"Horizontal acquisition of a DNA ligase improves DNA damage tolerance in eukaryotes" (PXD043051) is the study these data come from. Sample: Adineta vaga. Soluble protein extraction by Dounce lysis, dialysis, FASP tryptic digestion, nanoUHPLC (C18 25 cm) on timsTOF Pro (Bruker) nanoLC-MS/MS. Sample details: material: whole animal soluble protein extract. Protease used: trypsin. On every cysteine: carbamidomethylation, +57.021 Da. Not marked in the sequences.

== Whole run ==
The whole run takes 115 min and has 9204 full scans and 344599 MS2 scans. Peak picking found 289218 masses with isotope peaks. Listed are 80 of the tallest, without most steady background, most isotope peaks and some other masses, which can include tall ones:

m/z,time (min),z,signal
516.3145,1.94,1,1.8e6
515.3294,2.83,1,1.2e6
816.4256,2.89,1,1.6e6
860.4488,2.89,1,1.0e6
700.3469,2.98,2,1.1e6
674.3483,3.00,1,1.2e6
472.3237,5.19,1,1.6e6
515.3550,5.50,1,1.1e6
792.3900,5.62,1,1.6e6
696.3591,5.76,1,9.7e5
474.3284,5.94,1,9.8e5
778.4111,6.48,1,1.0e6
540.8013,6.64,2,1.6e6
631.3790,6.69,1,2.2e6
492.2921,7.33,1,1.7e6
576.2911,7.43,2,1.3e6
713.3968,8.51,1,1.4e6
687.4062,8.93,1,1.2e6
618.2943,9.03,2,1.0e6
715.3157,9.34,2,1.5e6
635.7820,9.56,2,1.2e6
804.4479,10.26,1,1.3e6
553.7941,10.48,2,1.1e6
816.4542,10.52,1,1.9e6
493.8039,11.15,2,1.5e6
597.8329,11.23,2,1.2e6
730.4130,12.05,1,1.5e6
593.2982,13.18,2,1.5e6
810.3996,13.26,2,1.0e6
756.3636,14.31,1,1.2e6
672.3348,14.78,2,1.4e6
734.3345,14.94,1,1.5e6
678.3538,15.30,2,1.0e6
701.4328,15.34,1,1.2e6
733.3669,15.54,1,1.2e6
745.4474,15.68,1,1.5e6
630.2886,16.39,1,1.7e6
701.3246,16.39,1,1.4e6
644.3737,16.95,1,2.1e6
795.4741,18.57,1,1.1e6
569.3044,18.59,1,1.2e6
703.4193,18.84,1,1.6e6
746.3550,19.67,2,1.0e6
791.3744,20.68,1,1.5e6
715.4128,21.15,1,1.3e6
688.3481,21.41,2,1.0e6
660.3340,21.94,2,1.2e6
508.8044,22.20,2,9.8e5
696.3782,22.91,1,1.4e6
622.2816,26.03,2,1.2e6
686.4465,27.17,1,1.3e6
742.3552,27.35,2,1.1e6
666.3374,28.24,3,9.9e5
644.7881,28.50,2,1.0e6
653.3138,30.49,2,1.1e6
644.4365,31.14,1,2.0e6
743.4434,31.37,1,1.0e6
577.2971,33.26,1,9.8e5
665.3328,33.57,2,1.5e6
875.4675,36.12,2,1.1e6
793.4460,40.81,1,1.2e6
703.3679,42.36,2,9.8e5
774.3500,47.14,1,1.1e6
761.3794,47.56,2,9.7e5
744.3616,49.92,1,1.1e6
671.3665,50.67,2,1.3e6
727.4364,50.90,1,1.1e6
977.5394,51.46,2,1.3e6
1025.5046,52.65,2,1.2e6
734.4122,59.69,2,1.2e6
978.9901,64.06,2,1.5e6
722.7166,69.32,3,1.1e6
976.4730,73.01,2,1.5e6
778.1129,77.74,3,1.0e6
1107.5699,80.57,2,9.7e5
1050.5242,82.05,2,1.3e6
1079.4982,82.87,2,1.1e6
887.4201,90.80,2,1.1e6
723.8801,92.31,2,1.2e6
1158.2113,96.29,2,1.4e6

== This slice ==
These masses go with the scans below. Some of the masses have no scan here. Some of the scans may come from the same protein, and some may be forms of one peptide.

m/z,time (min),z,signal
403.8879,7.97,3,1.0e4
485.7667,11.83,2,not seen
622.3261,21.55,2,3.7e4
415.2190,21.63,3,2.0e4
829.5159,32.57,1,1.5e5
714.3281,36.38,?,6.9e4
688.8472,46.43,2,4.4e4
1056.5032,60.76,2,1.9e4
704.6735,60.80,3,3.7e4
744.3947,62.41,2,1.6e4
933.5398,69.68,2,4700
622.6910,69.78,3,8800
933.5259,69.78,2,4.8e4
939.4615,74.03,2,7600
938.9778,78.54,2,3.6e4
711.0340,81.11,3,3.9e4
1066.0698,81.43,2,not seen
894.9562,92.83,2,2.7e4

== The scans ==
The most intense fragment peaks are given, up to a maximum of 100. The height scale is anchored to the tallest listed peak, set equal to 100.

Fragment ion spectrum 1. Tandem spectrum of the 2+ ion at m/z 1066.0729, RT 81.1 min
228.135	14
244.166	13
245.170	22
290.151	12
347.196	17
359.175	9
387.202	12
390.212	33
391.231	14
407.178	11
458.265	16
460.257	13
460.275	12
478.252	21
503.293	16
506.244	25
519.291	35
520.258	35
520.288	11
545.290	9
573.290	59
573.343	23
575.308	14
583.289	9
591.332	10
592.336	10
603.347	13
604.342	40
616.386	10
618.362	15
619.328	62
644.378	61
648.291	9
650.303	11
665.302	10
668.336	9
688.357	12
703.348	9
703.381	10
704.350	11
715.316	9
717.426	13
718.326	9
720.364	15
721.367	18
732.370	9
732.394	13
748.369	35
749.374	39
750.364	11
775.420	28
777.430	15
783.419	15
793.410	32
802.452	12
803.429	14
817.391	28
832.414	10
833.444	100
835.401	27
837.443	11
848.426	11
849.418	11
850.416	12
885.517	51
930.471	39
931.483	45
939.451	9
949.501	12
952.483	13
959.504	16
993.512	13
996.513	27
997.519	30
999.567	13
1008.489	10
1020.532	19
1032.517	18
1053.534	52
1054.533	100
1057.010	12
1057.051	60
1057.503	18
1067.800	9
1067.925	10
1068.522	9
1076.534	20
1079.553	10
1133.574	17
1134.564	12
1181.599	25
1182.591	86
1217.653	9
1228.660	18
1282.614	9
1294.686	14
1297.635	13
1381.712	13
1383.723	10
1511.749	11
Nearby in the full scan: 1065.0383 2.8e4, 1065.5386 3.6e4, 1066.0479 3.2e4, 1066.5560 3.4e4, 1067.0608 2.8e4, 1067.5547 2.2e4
Annotation: y3 +AEK (347.196), y4 +I (460.275), y5 +D (575.308), y7 +AF (793.410), y9 +NL (1020.532), y15++ (837.443), b4 (458.265), b5 +D (573.290), b7 +PL (783.419), y6-H2O (704.350), parent-H2O++ (1057.051)
Call: LTKDDPLTNLNLAFDIAEK
Posterior probability: 0.90
Close rivals: n/a
Apparently also in the isolation window: AAFLGLAMEQTNPALTLSQR, 2+, precursor 1066.56. Ions: b3 (290.151), y3 (390.212), b5 (460.257), y4 (503.293), b6 (573.343), y5 (604.342), b7 (644.378), y6 (717.426), b8 (775.420), y8 (885.517), y9 (999.567), b10 (1032.517), b11 (1133.574), y11 (1228.660)

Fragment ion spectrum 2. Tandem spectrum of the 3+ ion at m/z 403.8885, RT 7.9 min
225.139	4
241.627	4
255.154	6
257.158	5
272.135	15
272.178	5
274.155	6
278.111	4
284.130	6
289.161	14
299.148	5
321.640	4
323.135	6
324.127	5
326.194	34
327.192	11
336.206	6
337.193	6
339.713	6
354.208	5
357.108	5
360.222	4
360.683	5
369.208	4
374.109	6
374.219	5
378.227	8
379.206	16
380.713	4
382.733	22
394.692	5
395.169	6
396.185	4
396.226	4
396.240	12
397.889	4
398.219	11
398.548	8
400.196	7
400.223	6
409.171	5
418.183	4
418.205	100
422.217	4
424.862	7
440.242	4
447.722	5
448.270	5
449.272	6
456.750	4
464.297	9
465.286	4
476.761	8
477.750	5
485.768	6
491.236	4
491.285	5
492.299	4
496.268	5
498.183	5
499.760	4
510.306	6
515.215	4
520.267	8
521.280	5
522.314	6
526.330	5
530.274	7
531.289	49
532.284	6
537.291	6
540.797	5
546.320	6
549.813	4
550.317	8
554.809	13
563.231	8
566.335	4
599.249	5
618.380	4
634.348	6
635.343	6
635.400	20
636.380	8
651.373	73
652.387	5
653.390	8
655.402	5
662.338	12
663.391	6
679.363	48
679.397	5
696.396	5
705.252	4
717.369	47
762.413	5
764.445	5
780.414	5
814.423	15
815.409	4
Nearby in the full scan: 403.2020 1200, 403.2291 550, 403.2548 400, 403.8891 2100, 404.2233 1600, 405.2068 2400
Annotation: y2 +NR (289.161), y3 +E (418.205), y4 +L (531.289), y5 +W (717.369), y6 +P (814.423), y7++ +R (485.768), y8++ +K (549.813), b3 +[Gln->pyro-Glu]-QKR (396.240), b5 +PW (679.363), y2-NH3 (272.135), y3-H2O (400.196), y7-H2O++ (476.761), b3-H2O (378.227), b3-NH3 (379.206), b5-NH3 (662.338), a5 (651.373), parent-H2O+++ (397.889), int RPW (440.242)
Call: [Gln->pyro-Glu]-QKRPWLENR
Posterior probability: 0.99
Close rivals: n/a

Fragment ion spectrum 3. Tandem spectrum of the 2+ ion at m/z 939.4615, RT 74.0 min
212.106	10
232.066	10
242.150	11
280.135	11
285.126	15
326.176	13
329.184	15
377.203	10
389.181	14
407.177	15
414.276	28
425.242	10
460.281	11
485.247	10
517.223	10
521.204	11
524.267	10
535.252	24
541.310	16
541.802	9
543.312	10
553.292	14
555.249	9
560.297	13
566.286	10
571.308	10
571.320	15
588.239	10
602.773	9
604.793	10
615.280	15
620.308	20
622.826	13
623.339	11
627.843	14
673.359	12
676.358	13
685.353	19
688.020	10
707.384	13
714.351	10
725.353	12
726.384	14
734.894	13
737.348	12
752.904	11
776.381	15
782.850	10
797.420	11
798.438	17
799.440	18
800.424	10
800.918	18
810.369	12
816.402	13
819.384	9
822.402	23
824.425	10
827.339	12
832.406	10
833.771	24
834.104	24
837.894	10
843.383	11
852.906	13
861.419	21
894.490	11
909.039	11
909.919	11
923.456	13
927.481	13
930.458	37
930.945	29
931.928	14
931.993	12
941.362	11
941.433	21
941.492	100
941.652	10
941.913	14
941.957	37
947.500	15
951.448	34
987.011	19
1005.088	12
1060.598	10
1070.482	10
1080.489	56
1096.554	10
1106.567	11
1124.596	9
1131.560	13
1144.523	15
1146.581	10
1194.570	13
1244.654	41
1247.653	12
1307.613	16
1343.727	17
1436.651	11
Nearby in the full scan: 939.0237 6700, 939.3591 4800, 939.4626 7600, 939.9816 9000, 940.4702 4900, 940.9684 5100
Annotation: y6 (707.384), y7 +D (822.402), y8 +E (951.448), y9 +E (1080.489), y11 +NI (1307.613), y12 +E (1436.651), y15++ +TAI (861.419), b4 (329.184), b6 +IE (571.308), b7 +N (685.353), b8 +I (798.438), b9 +E (927.481), y15-NH3++ (852.906), b6-H2O (553.292), a6 (543.312), parent-H2O++ (930.458), parent-NH3++ (930.945)
Call: VGTAIENIEEDFQN[Deamidated]GLK
Posterior probability: 0.85
Close rivals: VGTAIENIEEDFQ[Deamidated]NGLK, probability 0.15
Positional isomers that this scan does not fully resolve.

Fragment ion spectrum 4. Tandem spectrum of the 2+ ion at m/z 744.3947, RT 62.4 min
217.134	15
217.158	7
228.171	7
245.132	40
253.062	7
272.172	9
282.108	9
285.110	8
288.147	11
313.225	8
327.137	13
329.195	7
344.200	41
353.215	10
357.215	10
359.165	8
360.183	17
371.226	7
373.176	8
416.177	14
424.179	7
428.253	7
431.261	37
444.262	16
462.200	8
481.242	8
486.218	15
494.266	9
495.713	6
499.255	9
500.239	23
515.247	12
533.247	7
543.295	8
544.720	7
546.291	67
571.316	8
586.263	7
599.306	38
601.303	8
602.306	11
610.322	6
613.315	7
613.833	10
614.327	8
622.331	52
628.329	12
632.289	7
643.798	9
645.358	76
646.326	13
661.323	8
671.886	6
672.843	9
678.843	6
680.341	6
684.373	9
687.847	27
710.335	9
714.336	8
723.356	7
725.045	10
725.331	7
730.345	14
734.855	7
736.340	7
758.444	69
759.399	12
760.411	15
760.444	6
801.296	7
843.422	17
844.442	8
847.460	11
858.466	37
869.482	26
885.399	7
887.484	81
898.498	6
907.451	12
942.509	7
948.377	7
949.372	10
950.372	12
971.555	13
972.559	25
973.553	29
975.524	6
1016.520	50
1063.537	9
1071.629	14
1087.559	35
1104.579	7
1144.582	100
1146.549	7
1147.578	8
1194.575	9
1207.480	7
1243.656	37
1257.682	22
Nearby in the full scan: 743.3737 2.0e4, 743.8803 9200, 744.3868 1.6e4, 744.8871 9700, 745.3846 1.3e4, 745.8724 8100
Annotation: y4 (431.261), y5 +D (546.291), y6 +V (645.358), y7 +I (758.444), y8 +E (887.484), y9 +E (1016.520), y10 +A (1087.559), y11 +G (1144.582), y12 +V (1243.656), y12++ (622.331), y13++ +M (687.847), b2 +LM (245.132), b3 +V (344.200), b6 +GAE (601.303), b7 +E (730.345), b8 +I (843.422), b9 +V (942.509), y3-NH3 (357.215), y6-NH3 (628.329), y8-H2O (869.482), y13-H2O++ (678.843), a2 (217.134)
Call: LMVGAEEIVDGNLK
Posterior probability: 0.99
Close rivals: n/a

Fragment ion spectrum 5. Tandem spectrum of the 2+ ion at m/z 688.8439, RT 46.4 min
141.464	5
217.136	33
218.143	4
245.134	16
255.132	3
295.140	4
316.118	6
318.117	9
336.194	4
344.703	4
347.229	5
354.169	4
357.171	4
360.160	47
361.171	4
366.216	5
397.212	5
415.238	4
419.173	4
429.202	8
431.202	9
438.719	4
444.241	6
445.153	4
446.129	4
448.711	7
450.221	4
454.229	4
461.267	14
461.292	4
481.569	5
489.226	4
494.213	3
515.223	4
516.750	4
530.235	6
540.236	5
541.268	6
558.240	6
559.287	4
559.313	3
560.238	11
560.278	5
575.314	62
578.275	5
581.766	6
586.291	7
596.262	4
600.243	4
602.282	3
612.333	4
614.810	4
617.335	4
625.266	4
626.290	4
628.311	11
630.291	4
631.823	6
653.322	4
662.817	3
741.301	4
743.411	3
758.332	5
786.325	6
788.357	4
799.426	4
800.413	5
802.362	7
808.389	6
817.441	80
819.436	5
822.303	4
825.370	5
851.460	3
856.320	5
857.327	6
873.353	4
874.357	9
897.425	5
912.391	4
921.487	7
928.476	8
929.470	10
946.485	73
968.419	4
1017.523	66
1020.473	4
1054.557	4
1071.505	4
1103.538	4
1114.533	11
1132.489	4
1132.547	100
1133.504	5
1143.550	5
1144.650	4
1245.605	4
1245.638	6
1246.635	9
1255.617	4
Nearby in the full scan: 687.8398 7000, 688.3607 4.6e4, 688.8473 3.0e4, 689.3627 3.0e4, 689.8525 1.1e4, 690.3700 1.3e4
Annotation: y3 +SIK (347.229), y4 +N (461.267), y5 +N (575.314), y6++ +I (344.703), y7 +E (817.441), y8 +E (946.485), y9 +A (1017.523), y10 +D (1132.547), y11 +L (1245.638), b2 +ML (245.134), b3 +D (360.160), b4 +A (431.202), b5 +E (560.238), b7 +EI (802.362), y4-NH3 (444.241), y6-NH3++ (336.194), y7-H2O (799.426), y7-NH3 (800.413), y8-H2O (928.476), y10-H2O (1114.533), y11-NH3++ (614.810), a2 (217.136), int LDAE (429.202), int DAEE (445.153), y11 iso1 (1246.635)
Call: MLDAEEINNSIK
Posterior probability: 0.50
Close rivals: MIDAEEINNSIK, probability 0.50
These differ only by I and L, which have the same mass.

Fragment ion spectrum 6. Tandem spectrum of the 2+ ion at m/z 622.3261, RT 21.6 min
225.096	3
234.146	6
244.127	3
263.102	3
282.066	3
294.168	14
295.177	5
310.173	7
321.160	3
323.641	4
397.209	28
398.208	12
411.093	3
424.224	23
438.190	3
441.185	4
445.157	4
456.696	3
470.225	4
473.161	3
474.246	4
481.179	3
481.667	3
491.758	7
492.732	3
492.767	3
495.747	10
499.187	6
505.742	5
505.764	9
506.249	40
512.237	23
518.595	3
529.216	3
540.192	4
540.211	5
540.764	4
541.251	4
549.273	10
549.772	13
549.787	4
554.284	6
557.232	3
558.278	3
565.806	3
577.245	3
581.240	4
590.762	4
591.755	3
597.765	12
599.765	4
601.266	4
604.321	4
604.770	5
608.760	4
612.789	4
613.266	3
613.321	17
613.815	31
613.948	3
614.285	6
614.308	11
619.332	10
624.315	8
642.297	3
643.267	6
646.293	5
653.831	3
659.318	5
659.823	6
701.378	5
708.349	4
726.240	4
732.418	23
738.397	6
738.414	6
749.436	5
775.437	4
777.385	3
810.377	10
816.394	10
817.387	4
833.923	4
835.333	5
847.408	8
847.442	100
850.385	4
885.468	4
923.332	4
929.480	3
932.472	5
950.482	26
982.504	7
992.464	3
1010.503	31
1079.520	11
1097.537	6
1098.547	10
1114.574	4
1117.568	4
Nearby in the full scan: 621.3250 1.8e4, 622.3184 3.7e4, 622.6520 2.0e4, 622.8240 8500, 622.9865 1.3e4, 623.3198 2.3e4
Annotation: y2 +SK (234.146), y3 +Y (397.209), y4 +D (512.237), y6 +LL (738.397), y8 +PD (950.482), b2 +HR (294.168), b4 +PD (506.249), b5 +L (619.332), b5++ (310.173), b6 +L (732.418), b7 +D (847.442), b7++ (424.224), b8 +Y (1010.503), b8++ (505.764), b9 +S (1097.537), b9++ (549.273), y8-H2O (932.472), b9-H2O (1079.520), b9-NH3++ (540.764), parent-H2O++ (613.321), parent-NH3++ (613.815), int PDLLD (554.284), b9++ iso1 (549.772)
Call: HRPDLLDYSK
Posterior probability: 0.99
Close rivals: n/a

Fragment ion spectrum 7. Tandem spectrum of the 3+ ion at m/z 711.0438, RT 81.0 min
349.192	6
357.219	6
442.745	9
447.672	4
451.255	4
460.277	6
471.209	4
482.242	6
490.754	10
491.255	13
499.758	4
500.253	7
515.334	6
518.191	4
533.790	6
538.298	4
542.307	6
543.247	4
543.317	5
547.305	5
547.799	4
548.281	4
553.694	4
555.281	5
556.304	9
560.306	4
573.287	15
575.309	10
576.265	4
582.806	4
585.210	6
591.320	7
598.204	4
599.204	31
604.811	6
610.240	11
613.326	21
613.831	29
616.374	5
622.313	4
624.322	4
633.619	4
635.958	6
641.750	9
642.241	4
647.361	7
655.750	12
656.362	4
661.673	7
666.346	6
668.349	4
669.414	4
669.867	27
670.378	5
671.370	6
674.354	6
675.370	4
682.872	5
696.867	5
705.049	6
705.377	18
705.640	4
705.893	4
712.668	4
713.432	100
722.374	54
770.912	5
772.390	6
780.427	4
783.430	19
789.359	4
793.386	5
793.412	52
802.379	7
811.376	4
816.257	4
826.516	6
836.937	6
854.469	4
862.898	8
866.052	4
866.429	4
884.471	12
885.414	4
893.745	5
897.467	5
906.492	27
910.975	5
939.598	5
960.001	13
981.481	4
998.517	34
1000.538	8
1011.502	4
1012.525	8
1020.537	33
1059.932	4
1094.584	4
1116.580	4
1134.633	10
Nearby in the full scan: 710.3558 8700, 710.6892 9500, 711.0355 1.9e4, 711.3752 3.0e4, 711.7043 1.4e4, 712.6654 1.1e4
The same neutral mass as scan 1, in a different charge state and at about the same time. Shared peaks include that scan's b5, b7, y4, y5, y7 and y9.
Annotation: y4 (460.277), y5 +D (575.309), y6 +F (722.374), y7 +A (793.412), y8 +L (906.492), y9 +N (1020.537), b5 (573.287), b7 +PL (783.430), b8 +T (884.471), b8++ (442.745), b9 +N (998.517), b9++ (499.758), b10++ +L (556.304), b11++ +N (613.326), b12++ +L (669.867), b13++ +A (705.377), y10-NH3 (1116.580), y12-NH3++ (666.346), y14-H2O++ (770.912), y18-H2O++ (1000.538), b5-H2O (555.281), b9-NH3 (981.481), b9-H2O++ (490.754), b9-NH3++ (491.255), b10-NH3 (1094.584), b10-H2O++ (547.305), b10-NH3++ (547.799), b11-NH3++ (604.811), b13-NH3++ (696.867), parent-H2O+++ (705.049), b11++ iso1 (613.831)
Call: LTKDDPLTNLNLAFDIAEK
Posterior probability: 0.99
Close rivals: n/a

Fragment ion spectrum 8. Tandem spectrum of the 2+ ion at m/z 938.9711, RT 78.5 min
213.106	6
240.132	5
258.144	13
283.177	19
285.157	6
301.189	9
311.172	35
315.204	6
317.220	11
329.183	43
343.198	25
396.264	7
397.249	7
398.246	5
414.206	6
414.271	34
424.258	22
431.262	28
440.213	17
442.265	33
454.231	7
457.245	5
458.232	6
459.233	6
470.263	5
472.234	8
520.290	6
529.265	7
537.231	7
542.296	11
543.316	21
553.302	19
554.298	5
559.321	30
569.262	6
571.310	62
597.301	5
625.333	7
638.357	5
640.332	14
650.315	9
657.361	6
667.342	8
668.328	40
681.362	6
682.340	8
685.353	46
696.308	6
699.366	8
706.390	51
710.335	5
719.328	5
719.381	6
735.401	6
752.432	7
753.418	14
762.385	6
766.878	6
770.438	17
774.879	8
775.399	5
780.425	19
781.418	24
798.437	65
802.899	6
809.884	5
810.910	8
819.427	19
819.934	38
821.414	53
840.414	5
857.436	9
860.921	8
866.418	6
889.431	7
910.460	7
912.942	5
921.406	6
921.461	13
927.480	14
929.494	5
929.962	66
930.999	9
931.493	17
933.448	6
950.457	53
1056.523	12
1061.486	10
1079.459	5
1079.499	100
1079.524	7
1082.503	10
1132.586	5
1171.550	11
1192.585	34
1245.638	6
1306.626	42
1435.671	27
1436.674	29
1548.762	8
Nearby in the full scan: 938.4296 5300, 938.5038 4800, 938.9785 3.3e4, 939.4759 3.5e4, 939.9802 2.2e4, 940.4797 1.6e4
Against scan 3, this peptide measures about 0.98 Da lighter. The peaks in common include that scan's b4, b6, b7, b8 and b9. Moved by the same mass: scan 3's y6 to 706.390, y7 to 821.414, y8 to 950.457, y9 to 1079.499, y11 to 1306.626.
Annotation: y3 +GLK (317.220), y4 +N (431.262), y5 +Q (559.321), y6 +F (706.390), y7 +D (821.414), y8 +E (950.457), y9 +E (1079.499), y10 +I (1192.585), y11 +N (1306.626), y12 +E (1435.671), y13 +I (1548.762), y13++ (774.879), y15++ +TA (860.921), y16++ +G (889.431), b3 +VGT (258.144), b4 +A (329.183), b5 +I (442.265), b6 +E (571.310), b7 +N (685.353), b8 +I (798.437), b9 +E (927.480), b10 +E (1056.523), b11 +D (1171.550), y5-NH3 (542.296), y9-H2O (1061.486), b3-H2O (240.132), b4-H2O (311.172), b5-H2O (424.258), b6-H2O (553.302), b7-H2O (667.342), b7-NH3 (668.328), b8-H2O (780.425), b8-NH3 (781.418), b9-NH3 (910.460), a4 (301.189), a5 (414.271), a6 (543.316), a7 (657.361), a8 (770.438), parent-H2O++ (929.962), int NGL (285.157), int GTAI (343.198), int IENI (470.263), y12 iso1 (1436.674)
Call: VGTAIENIEEDFQNGLK
Posterior probability: 0.99
Close rivals: n/a

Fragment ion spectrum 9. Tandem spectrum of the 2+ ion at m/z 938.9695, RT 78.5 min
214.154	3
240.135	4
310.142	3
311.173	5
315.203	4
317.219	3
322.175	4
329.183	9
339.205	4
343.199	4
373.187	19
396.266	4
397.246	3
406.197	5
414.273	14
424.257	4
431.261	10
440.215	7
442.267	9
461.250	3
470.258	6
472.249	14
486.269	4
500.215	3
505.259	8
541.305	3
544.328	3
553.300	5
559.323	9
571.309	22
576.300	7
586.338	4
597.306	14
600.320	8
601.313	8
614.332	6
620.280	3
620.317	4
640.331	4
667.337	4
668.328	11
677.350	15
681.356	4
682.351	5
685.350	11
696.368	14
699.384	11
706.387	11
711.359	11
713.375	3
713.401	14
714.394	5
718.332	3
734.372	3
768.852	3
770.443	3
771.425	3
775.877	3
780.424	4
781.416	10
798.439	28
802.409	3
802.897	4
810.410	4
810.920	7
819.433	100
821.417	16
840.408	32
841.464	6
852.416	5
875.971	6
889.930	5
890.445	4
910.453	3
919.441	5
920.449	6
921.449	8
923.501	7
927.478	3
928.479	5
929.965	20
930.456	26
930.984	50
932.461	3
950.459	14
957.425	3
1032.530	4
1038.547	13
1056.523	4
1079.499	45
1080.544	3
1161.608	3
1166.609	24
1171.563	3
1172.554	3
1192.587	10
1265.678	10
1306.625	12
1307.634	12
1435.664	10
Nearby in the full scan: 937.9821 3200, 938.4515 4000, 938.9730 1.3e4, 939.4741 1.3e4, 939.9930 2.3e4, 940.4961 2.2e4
Same precursor as scan 8 and at about the same time. The peaks in common include that scan's y5, y6, y7, y8, y9, y10, y11 and y12.
Annotation: y3 +GLK (317.219), y4 +N (431.261), y5 +Q (559.323), y6 +F (706.387), y7 +D (821.417), y8 +E (950.459), y9 +E (1079.499), y10 +I (1192.587), y11 +N (1306.625), y12 +E (1435.664), y12++ (718.332), y14++ +AI (810.410), b4 (329.183), b5 +I (442.267), b6 +E (571.309), b7 +N (685.350), b8 +I (798.439), b9 +E (927.478), b10 +E (1056.523), b11 +D (1171.563), y15-NH3++ (852.416), b3-H2O (240.135), b4-H2O (311.173), b5-H2O (424.257), b6-H2O (553.300), b7-H2O (667.337), b7-NH3 (668.328), b8-H2O (780.424), b8-NH3 (781.416), b9-NH3 (910.453), a5 (414.273), a8 (770.443), parent-H2O++ (929.965), parent-NH3++ (930.456), int GTAI (343.199), int IENI (470.258), y11 iso1 (1307.634)
Call: VGTAIENIEEDFQNGLK
Posterior probability: 0.99
Close rivals: n/a

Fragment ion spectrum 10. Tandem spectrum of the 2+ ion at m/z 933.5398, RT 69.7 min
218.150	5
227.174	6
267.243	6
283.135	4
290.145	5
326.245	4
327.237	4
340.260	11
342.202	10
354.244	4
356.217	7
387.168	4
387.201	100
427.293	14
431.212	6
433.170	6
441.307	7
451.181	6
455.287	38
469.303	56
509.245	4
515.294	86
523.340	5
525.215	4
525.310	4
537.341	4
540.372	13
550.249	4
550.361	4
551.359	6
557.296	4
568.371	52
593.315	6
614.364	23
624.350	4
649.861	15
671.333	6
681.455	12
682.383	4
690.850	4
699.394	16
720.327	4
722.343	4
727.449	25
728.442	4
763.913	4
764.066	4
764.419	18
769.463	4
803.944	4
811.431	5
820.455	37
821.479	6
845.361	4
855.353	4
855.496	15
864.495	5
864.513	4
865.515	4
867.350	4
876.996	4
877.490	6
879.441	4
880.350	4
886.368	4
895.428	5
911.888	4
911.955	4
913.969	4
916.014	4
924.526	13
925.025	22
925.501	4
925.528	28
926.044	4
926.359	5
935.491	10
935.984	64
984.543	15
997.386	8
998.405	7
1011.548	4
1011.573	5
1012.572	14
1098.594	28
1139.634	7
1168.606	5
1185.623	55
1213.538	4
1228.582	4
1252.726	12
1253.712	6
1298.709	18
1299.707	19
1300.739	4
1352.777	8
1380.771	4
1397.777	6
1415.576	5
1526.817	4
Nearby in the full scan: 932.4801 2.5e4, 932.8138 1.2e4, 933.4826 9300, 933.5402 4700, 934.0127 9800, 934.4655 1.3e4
Annotation: y2 +DR (290.145), y3 +P (387.201), y4 +K (515.294), y5 +V (614.364), y6 +L (727.449), y7 +Q (855.496), y8 +E (984.543), y9 +N (1098.594), y10 +S (1185.623), y10++ (593.315), y11 +I (1298.709), y11++ (649.861), y12 +V (1397.777), y12++ (699.394), y13 +E (1526.817), y13++ (763.913), y14++ +L (820.455), y15++ +L (876.996), b2 +LL (227.174), b3 +L (340.260), b4 +E (469.303), b5 +V (568.371), b6 +I (681.455), b9 +SNE (1011.573), b10 +Q (1139.634), b11 +L (1252.726), y10-NH3 (1168.606), b5-H2O (550.361), b8-H2O (864.513), a4 (441.307), parent-H2O++ (924.526), parent-NH3++ (925.025), int LEV (342.202), int LLE (356.217), int LLEV (455.287), b8-H2O iso1 (865.515), y15++ iso1 (877.490), parent-NH3++ iso1 (925.528), y11 iso1 (1299.707)
Call: LLLEVISNEQLVKPDR
Posterior probability: 0.99
Close rivals: n/a

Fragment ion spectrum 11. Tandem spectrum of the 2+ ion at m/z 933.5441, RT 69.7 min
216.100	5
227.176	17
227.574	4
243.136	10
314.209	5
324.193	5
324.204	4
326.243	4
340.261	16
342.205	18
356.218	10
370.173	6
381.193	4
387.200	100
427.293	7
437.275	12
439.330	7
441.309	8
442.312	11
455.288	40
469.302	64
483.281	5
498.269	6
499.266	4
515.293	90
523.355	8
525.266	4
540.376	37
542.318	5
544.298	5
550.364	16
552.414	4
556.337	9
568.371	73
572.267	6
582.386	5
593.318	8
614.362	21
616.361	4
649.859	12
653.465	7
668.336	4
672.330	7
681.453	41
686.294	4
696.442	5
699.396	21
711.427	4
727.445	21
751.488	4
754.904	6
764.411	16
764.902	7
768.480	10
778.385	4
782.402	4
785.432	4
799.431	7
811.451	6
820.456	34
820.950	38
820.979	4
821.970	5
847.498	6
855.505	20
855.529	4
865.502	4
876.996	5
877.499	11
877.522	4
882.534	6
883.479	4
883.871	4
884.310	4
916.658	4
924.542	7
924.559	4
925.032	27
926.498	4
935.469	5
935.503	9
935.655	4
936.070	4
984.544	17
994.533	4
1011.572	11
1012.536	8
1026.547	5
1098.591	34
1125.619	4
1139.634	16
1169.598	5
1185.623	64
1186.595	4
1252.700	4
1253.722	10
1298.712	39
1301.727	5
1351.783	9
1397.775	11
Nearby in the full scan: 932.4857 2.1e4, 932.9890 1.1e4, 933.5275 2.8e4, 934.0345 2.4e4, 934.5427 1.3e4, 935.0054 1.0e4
The same precursor as scan 10 and at about the same time. The peaks in common include that scan's y10, y10++, y11, y11++, y12, y12++, y14++ and y15++.
Annotation: y3 +PDR (387.200), y4 +K (515.293), y5 +V (614.362), y6 +L (727.445), y7 +Q (855.505), y8 +E (984.544), y9 +N (1098.591), y10 +S (1185.623), y10++ (593.318), y11 +I (1298.712), y11++ (649.859), y12 +V (1397.775), y12++ (699.396), y14++ +LE (820.456), y15++ +L (876.996), b2 +LL (227.176), b3 +L (340.261), b4 +E (469.302), b5 +V (568.371), b6 +I (681.453), b7 +S (768.480), b8 +N (882.534), b9 +E (1011.572), b10 +Q (1139.634), b11 +L (1252.700), b12 +V (1351.783), y3-NH3 (370.173), y4-NH3 (498.269), y13-H2O++ (754.904), y14-H2O++ (811.451), b5-H2O (550.364), b8-NH3 (865.502), b9-NH3 (994.533), a4 (441.309), a5 (540.376), a6 (653.465), parent-H2O++ (924.542), parent-NH3++ (925.032), int LE (243.136), int LEV-H2O (324.193), int LEV (342.205), int LLE (356.218), int LLEV (455.288), y15++ iso1 (877.499)
Call: LLLEVISNEQLVKPDR
Posterior probability: 0.99
Close rivals: n/a

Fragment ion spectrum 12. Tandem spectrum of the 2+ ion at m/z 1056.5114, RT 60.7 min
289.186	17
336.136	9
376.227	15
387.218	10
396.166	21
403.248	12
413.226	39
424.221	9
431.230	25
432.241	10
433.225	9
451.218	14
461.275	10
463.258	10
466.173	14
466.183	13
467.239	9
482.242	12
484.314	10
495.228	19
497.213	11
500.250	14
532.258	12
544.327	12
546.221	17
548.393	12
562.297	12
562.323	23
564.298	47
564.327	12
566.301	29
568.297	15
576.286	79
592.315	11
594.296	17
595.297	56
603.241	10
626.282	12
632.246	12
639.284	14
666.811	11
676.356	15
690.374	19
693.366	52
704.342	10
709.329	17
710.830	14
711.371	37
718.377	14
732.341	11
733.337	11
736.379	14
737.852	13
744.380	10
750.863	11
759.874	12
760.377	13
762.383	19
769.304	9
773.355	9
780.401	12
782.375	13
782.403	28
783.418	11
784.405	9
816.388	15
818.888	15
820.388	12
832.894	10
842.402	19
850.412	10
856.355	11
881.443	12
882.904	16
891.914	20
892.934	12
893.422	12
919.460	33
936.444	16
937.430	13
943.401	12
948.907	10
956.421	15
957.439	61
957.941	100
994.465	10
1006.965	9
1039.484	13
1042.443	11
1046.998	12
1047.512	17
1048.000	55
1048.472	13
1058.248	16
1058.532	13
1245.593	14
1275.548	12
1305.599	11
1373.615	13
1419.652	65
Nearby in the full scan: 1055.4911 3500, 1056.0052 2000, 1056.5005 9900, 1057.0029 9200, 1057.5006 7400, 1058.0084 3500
Annotation: y5 (564.298), y6 +F (711.371), y7 +A (782.403), y8 +H (919.460), y10 +YY (1245.593), y11++ +S (666.811), y12 +S (1419.652), y13++ +V (759.874), y15++ +TY (891.914), y16++ +M (957.439), y17++ +V (1006.965), b4 (431.230), b5 +Y (594.296), b6 +V (693.366), b7 +S (780.401), y13-H2O++ (750.863), y14-NH3++ (832.894), y15-H2O++ (882.904), b4-H2O (413.226), b5-H2O (576.286), b7-H2O (762.383), a5 (566.301), parent-H2O++ (1047.512), parent-NH3++ (1048.000), int TYVS (451.218), int VMTY (495.228), y13++ iso1 (760.377), y16++ iso1 (957.941)
Call: VVMTYVSSYYHAFSTTQK
Posterior probability: 0.99
Close rivals: n/a

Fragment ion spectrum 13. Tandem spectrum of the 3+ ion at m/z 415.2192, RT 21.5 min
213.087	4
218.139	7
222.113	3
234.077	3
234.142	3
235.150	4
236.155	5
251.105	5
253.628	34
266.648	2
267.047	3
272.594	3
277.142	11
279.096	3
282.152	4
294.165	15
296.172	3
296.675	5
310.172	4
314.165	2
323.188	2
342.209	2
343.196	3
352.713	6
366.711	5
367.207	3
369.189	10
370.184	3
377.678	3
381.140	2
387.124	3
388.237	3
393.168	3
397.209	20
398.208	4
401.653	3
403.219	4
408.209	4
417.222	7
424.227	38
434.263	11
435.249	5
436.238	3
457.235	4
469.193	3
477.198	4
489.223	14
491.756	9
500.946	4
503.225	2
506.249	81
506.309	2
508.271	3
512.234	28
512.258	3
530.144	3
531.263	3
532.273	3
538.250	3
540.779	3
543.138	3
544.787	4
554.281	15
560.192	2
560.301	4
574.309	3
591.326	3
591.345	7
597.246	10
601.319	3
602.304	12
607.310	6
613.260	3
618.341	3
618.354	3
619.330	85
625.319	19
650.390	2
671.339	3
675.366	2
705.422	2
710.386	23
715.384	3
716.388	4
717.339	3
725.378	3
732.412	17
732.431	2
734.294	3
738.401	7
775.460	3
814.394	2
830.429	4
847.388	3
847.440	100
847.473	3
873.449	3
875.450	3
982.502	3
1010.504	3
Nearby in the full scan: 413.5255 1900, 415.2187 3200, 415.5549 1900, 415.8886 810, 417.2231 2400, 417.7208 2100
Same neutral mass as scan 6, in a different charge state and at about the same time. Shared peaks include that scan's b6, b7, b7++, b8, y2, y3, y4 and y6.
Annotation: y2 +SK (234.142), y3 +Y (397.209), y4 +D (512.234), y5 +L (625.319), y6 +L (738.401), b2 +HR (294.165), b4 +PD (506.249), b4++ (253.628), b5 +L (619.330), b5++ (310.172), b6 +L (732.412), b6++ (366.711), b7 +D (847.440), b7++ (424.227), b8 +Y (1010.504), y5-H2O (607.310), y9-H2O++ (544.787), b2-NH3 (277.142), b4-NH3 (489.223), b5-H2O (601.319), b5-NH3 (602.304), b6-NH3 (715.384), int PD (213.087), int YS (251.105), int DY (279.096), int RPD (369.189), int PDLLD (554.281), int PDLLDY (717.339)
Call: HRPDLLDYSK
Posterior probability: 0.99
Close rivals: n/a

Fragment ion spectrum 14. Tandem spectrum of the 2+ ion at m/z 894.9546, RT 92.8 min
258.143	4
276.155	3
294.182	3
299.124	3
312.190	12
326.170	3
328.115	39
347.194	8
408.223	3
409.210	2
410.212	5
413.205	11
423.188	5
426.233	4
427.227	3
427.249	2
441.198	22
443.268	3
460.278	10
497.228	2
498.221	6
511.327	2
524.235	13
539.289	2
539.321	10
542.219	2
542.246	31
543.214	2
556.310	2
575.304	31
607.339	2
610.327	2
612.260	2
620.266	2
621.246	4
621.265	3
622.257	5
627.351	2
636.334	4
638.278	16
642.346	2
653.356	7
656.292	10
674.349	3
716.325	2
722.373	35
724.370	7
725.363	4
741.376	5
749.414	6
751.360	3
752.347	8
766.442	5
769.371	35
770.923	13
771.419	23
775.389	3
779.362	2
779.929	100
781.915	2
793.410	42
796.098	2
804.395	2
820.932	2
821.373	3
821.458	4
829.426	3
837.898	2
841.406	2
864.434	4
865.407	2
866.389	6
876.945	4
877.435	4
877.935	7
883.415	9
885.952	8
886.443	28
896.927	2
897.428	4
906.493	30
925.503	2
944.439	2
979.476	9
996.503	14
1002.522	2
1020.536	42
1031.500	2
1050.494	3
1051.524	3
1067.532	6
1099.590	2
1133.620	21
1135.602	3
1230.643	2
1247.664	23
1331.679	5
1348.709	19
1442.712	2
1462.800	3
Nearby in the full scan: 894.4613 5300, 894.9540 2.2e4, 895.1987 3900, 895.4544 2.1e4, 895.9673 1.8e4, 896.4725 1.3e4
Relative to scan 7, the neutral mass is about 342.21 Da lighter. Recurring here: scan 7's y4, y5, y6, y7, y8 and y9. Moved by the same mass: that scan's b8 to 542.246 (b5 here), b9 to 656.292 (b6 here).
Annotation: y2 +EK (276.155), y3 +A (347.194), y4 +I (460.278), y5 +D (575.304), y6 +F (722.373), y7 +A (793.410), y8 +L (906.493), y9 +N (1020.536), y10 +L (1133.620), y11 +N (1247.664), y12 +T (1348.709), y14++ +PL (779.929), b3 +DDP (328.115), b4 +L (441.198), b5 +T (542.246), b6 +N (656.292), b7 +L (769.371), b8 +N (883.415), b9 +L (996.503), b10 +A (1067.532), b13 +FDI (1442.712), y2-H2O (258.143), y9-H2O (1002.522), y11-NH3 (1230.643), y12-NH3 (1331.679), y14-H2O++ (770.923), y14-NH3++ (771.419), b4-H2O (423.188), b5-H2O (524.235), b6-H2O (638.278), b7-H2O (751.360), b7-NH3 (752.347), b8-H2O (865.407), b8-NH3 (866.389), b9-NH3 (979.476), a4 (413.205), a7 (741.376), parent-H2O++ (885.952), parent-NH3++ (886.443), int PLT-H2O (294.182), int PLT (312.190), int DPL (326.170), int PLTN (426.233), int PLTNL (539.321)
Call: DDPLTNLNLAFDIAEK
Posterior probability: 0.99
Close rivals: n/a

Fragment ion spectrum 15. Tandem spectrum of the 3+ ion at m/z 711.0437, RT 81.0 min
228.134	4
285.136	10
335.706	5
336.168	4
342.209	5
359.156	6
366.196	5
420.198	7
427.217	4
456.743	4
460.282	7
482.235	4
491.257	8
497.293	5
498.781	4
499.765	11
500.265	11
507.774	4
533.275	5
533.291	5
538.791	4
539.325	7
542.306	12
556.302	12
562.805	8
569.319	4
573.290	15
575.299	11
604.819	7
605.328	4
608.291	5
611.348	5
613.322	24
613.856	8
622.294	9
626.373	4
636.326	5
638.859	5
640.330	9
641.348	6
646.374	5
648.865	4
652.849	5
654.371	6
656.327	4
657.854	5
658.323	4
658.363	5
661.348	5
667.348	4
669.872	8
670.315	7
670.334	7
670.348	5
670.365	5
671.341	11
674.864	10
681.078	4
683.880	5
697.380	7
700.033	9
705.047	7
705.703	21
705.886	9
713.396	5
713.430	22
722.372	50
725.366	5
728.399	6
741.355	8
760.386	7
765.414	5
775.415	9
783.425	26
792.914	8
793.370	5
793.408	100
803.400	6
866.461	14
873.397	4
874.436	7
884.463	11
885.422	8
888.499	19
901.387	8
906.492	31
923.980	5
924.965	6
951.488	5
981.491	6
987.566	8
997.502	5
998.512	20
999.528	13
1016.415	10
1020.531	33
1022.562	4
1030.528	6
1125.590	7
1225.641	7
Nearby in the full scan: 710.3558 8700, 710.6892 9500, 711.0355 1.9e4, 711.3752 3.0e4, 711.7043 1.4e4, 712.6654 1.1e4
The same precursor as scan 7 and at about the same time. Shared peaks include that scan's b11++, b12++, y4, y5, y6, y7, y8 and y9.
Annotation: y4 (460.282), y5 +D (575.299), y6 +F (722.372), y7 +A (793.408), y8 +L (906.492), y9 +N (1020.531), y12++ +TNL (674.864), b5 (573.290), b6 +P (670.334), b7 +L (783.425), b8 +T (884.463), b9 +N (998.512), b9++ (499.765), b10++ +L (556.302), b11 +N (1225.641), b11++ (613.322), b12++ +L (669.872), y8-H2O (888.499), b7-H2O (765.414), b8-H2O (866.461), b9-NH3 (981.491), b9-NH3++ (491.257), b11-NH3++ (604.819), b12-NH3++ (661.348), parent-H2O+++ (705.047), int NL (228.134), int KDD (359.156), int DPLT (427.217), b9++ iso1 (500.265)
Call: LTKDDPLTNLNLAFDIAEK
Posterior probability: 0.99
Close rivals: n/a

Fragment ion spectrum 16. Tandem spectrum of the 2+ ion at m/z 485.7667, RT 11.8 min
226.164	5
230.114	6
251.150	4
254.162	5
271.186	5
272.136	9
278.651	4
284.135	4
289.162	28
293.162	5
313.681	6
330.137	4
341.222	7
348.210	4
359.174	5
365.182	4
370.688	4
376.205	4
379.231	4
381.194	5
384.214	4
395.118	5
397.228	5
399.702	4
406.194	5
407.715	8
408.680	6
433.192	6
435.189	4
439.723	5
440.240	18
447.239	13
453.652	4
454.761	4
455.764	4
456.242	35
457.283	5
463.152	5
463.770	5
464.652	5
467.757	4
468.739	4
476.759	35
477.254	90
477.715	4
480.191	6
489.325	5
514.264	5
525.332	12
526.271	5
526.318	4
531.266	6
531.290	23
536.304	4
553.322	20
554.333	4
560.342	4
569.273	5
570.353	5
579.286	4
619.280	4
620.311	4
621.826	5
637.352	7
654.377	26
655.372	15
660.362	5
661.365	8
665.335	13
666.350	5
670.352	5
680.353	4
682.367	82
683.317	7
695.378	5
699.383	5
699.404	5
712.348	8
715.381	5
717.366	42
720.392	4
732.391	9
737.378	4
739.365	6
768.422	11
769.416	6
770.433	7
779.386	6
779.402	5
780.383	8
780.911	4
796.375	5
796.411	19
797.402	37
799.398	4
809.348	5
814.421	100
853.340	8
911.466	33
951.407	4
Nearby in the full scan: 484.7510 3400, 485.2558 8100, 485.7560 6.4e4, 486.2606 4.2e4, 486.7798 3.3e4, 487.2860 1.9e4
Against scan 2, this peptide measures about 239.12 Da lighter. Recurring here: scan 2's y2, y4, y5 and y6. Shifted by that mass: scan 2's b5 to 440.240 (b3 here).
Annotation: y2 +NR (289.162), y4 +LE (531.290), y5 +W (717.366), y6 +P (814.421), y6++ (407.715), b2 +RP (254.162), b3 +W (440.240), b4 +L (553.322), b5 +E (682.367), b6 +N (796.411), y2-NH3 (272.136), y4-NH3 (514.264), y6-NH3 (797.402), b5-NH3 (665.335), b6-NH3 (779.386), a2 (226.164), a4 (525.332), a5 (654.377), parent-H2O++ (476.759), parent-NH3++ (477.254)
Call: RPWLENR
Posterior probability: 0.99
Close rivals: n/a

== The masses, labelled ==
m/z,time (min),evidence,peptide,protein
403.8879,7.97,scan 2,[Gln->pyro-Glu]-QKRPWLENR,Uncharacterized protein (A0A814HG20)
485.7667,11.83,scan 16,RPWLENR,Uncharacterized protein (A0A814HG20)
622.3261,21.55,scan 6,HRPDLLDYSK,Uncharacterized protein (A0A814HG20)
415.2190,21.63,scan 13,HRPDLLDYSK,Uncharacterized protein (A0A814HG20)
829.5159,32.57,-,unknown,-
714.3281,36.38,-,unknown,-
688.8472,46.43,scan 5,MLDAEEINNSIK (I or L uncertain),Uncharacterized protein (A0A814HG20)
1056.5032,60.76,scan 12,VVMTYVSSYYHAFSTTQK,Uncharacterized protein (A0A814HG20)
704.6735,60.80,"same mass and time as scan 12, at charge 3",VVMTYVSSYYHAFSTTQK,Uncharacterized protein (A0A814HG20)
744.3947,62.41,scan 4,LMVGAEEIVDGNLK,Uncharacterized protein (A0A814HG20)
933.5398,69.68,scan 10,LLLEVISNEQLVKPDR,Uncharacterized protein (A0A814HG20)
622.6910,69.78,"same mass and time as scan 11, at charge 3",LLLEVISNEQLVKPDR,Uncharacterized protein (A0A814HG20)
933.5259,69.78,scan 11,LLLEVISNEQLVKPDR,Uncharacterized protein (A0A814HG20)
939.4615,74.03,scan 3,VGTAIENIEEDFQN[Deamidated]GLK (site uncertain),Uncharacterized protein (A0A814HG20)
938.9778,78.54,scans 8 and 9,VGTAIENIEEDFQNGLK,Uncharacterized protein (A0A814HG20)
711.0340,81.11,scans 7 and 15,LTKDDPLTNLNLAFDIAEK,Uncharacterized protein (A0A814HG20)
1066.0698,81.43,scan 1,LTKDDPLTNLNLAFDIAEK,Uncharacterized protein (A0A814HG20)
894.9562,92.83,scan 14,DDPLTNLNLAFDIAEK,Uncharacterized protein (A0A814HG20)

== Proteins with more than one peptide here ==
- Scans 1, 2, 3, 4, 5, 6, 7, 8, 9, 10, 11, 12, 13, 14, 15 and 16: 10 peptides of Uncharacterized protein (XAT740_LOCUS13639, A0A814HG20, Adineta ricciae). These scans cover residues 76-92, 95-110, 135-148, 213-241, 248-259, 264-281 and 319-327 of its 918 residues.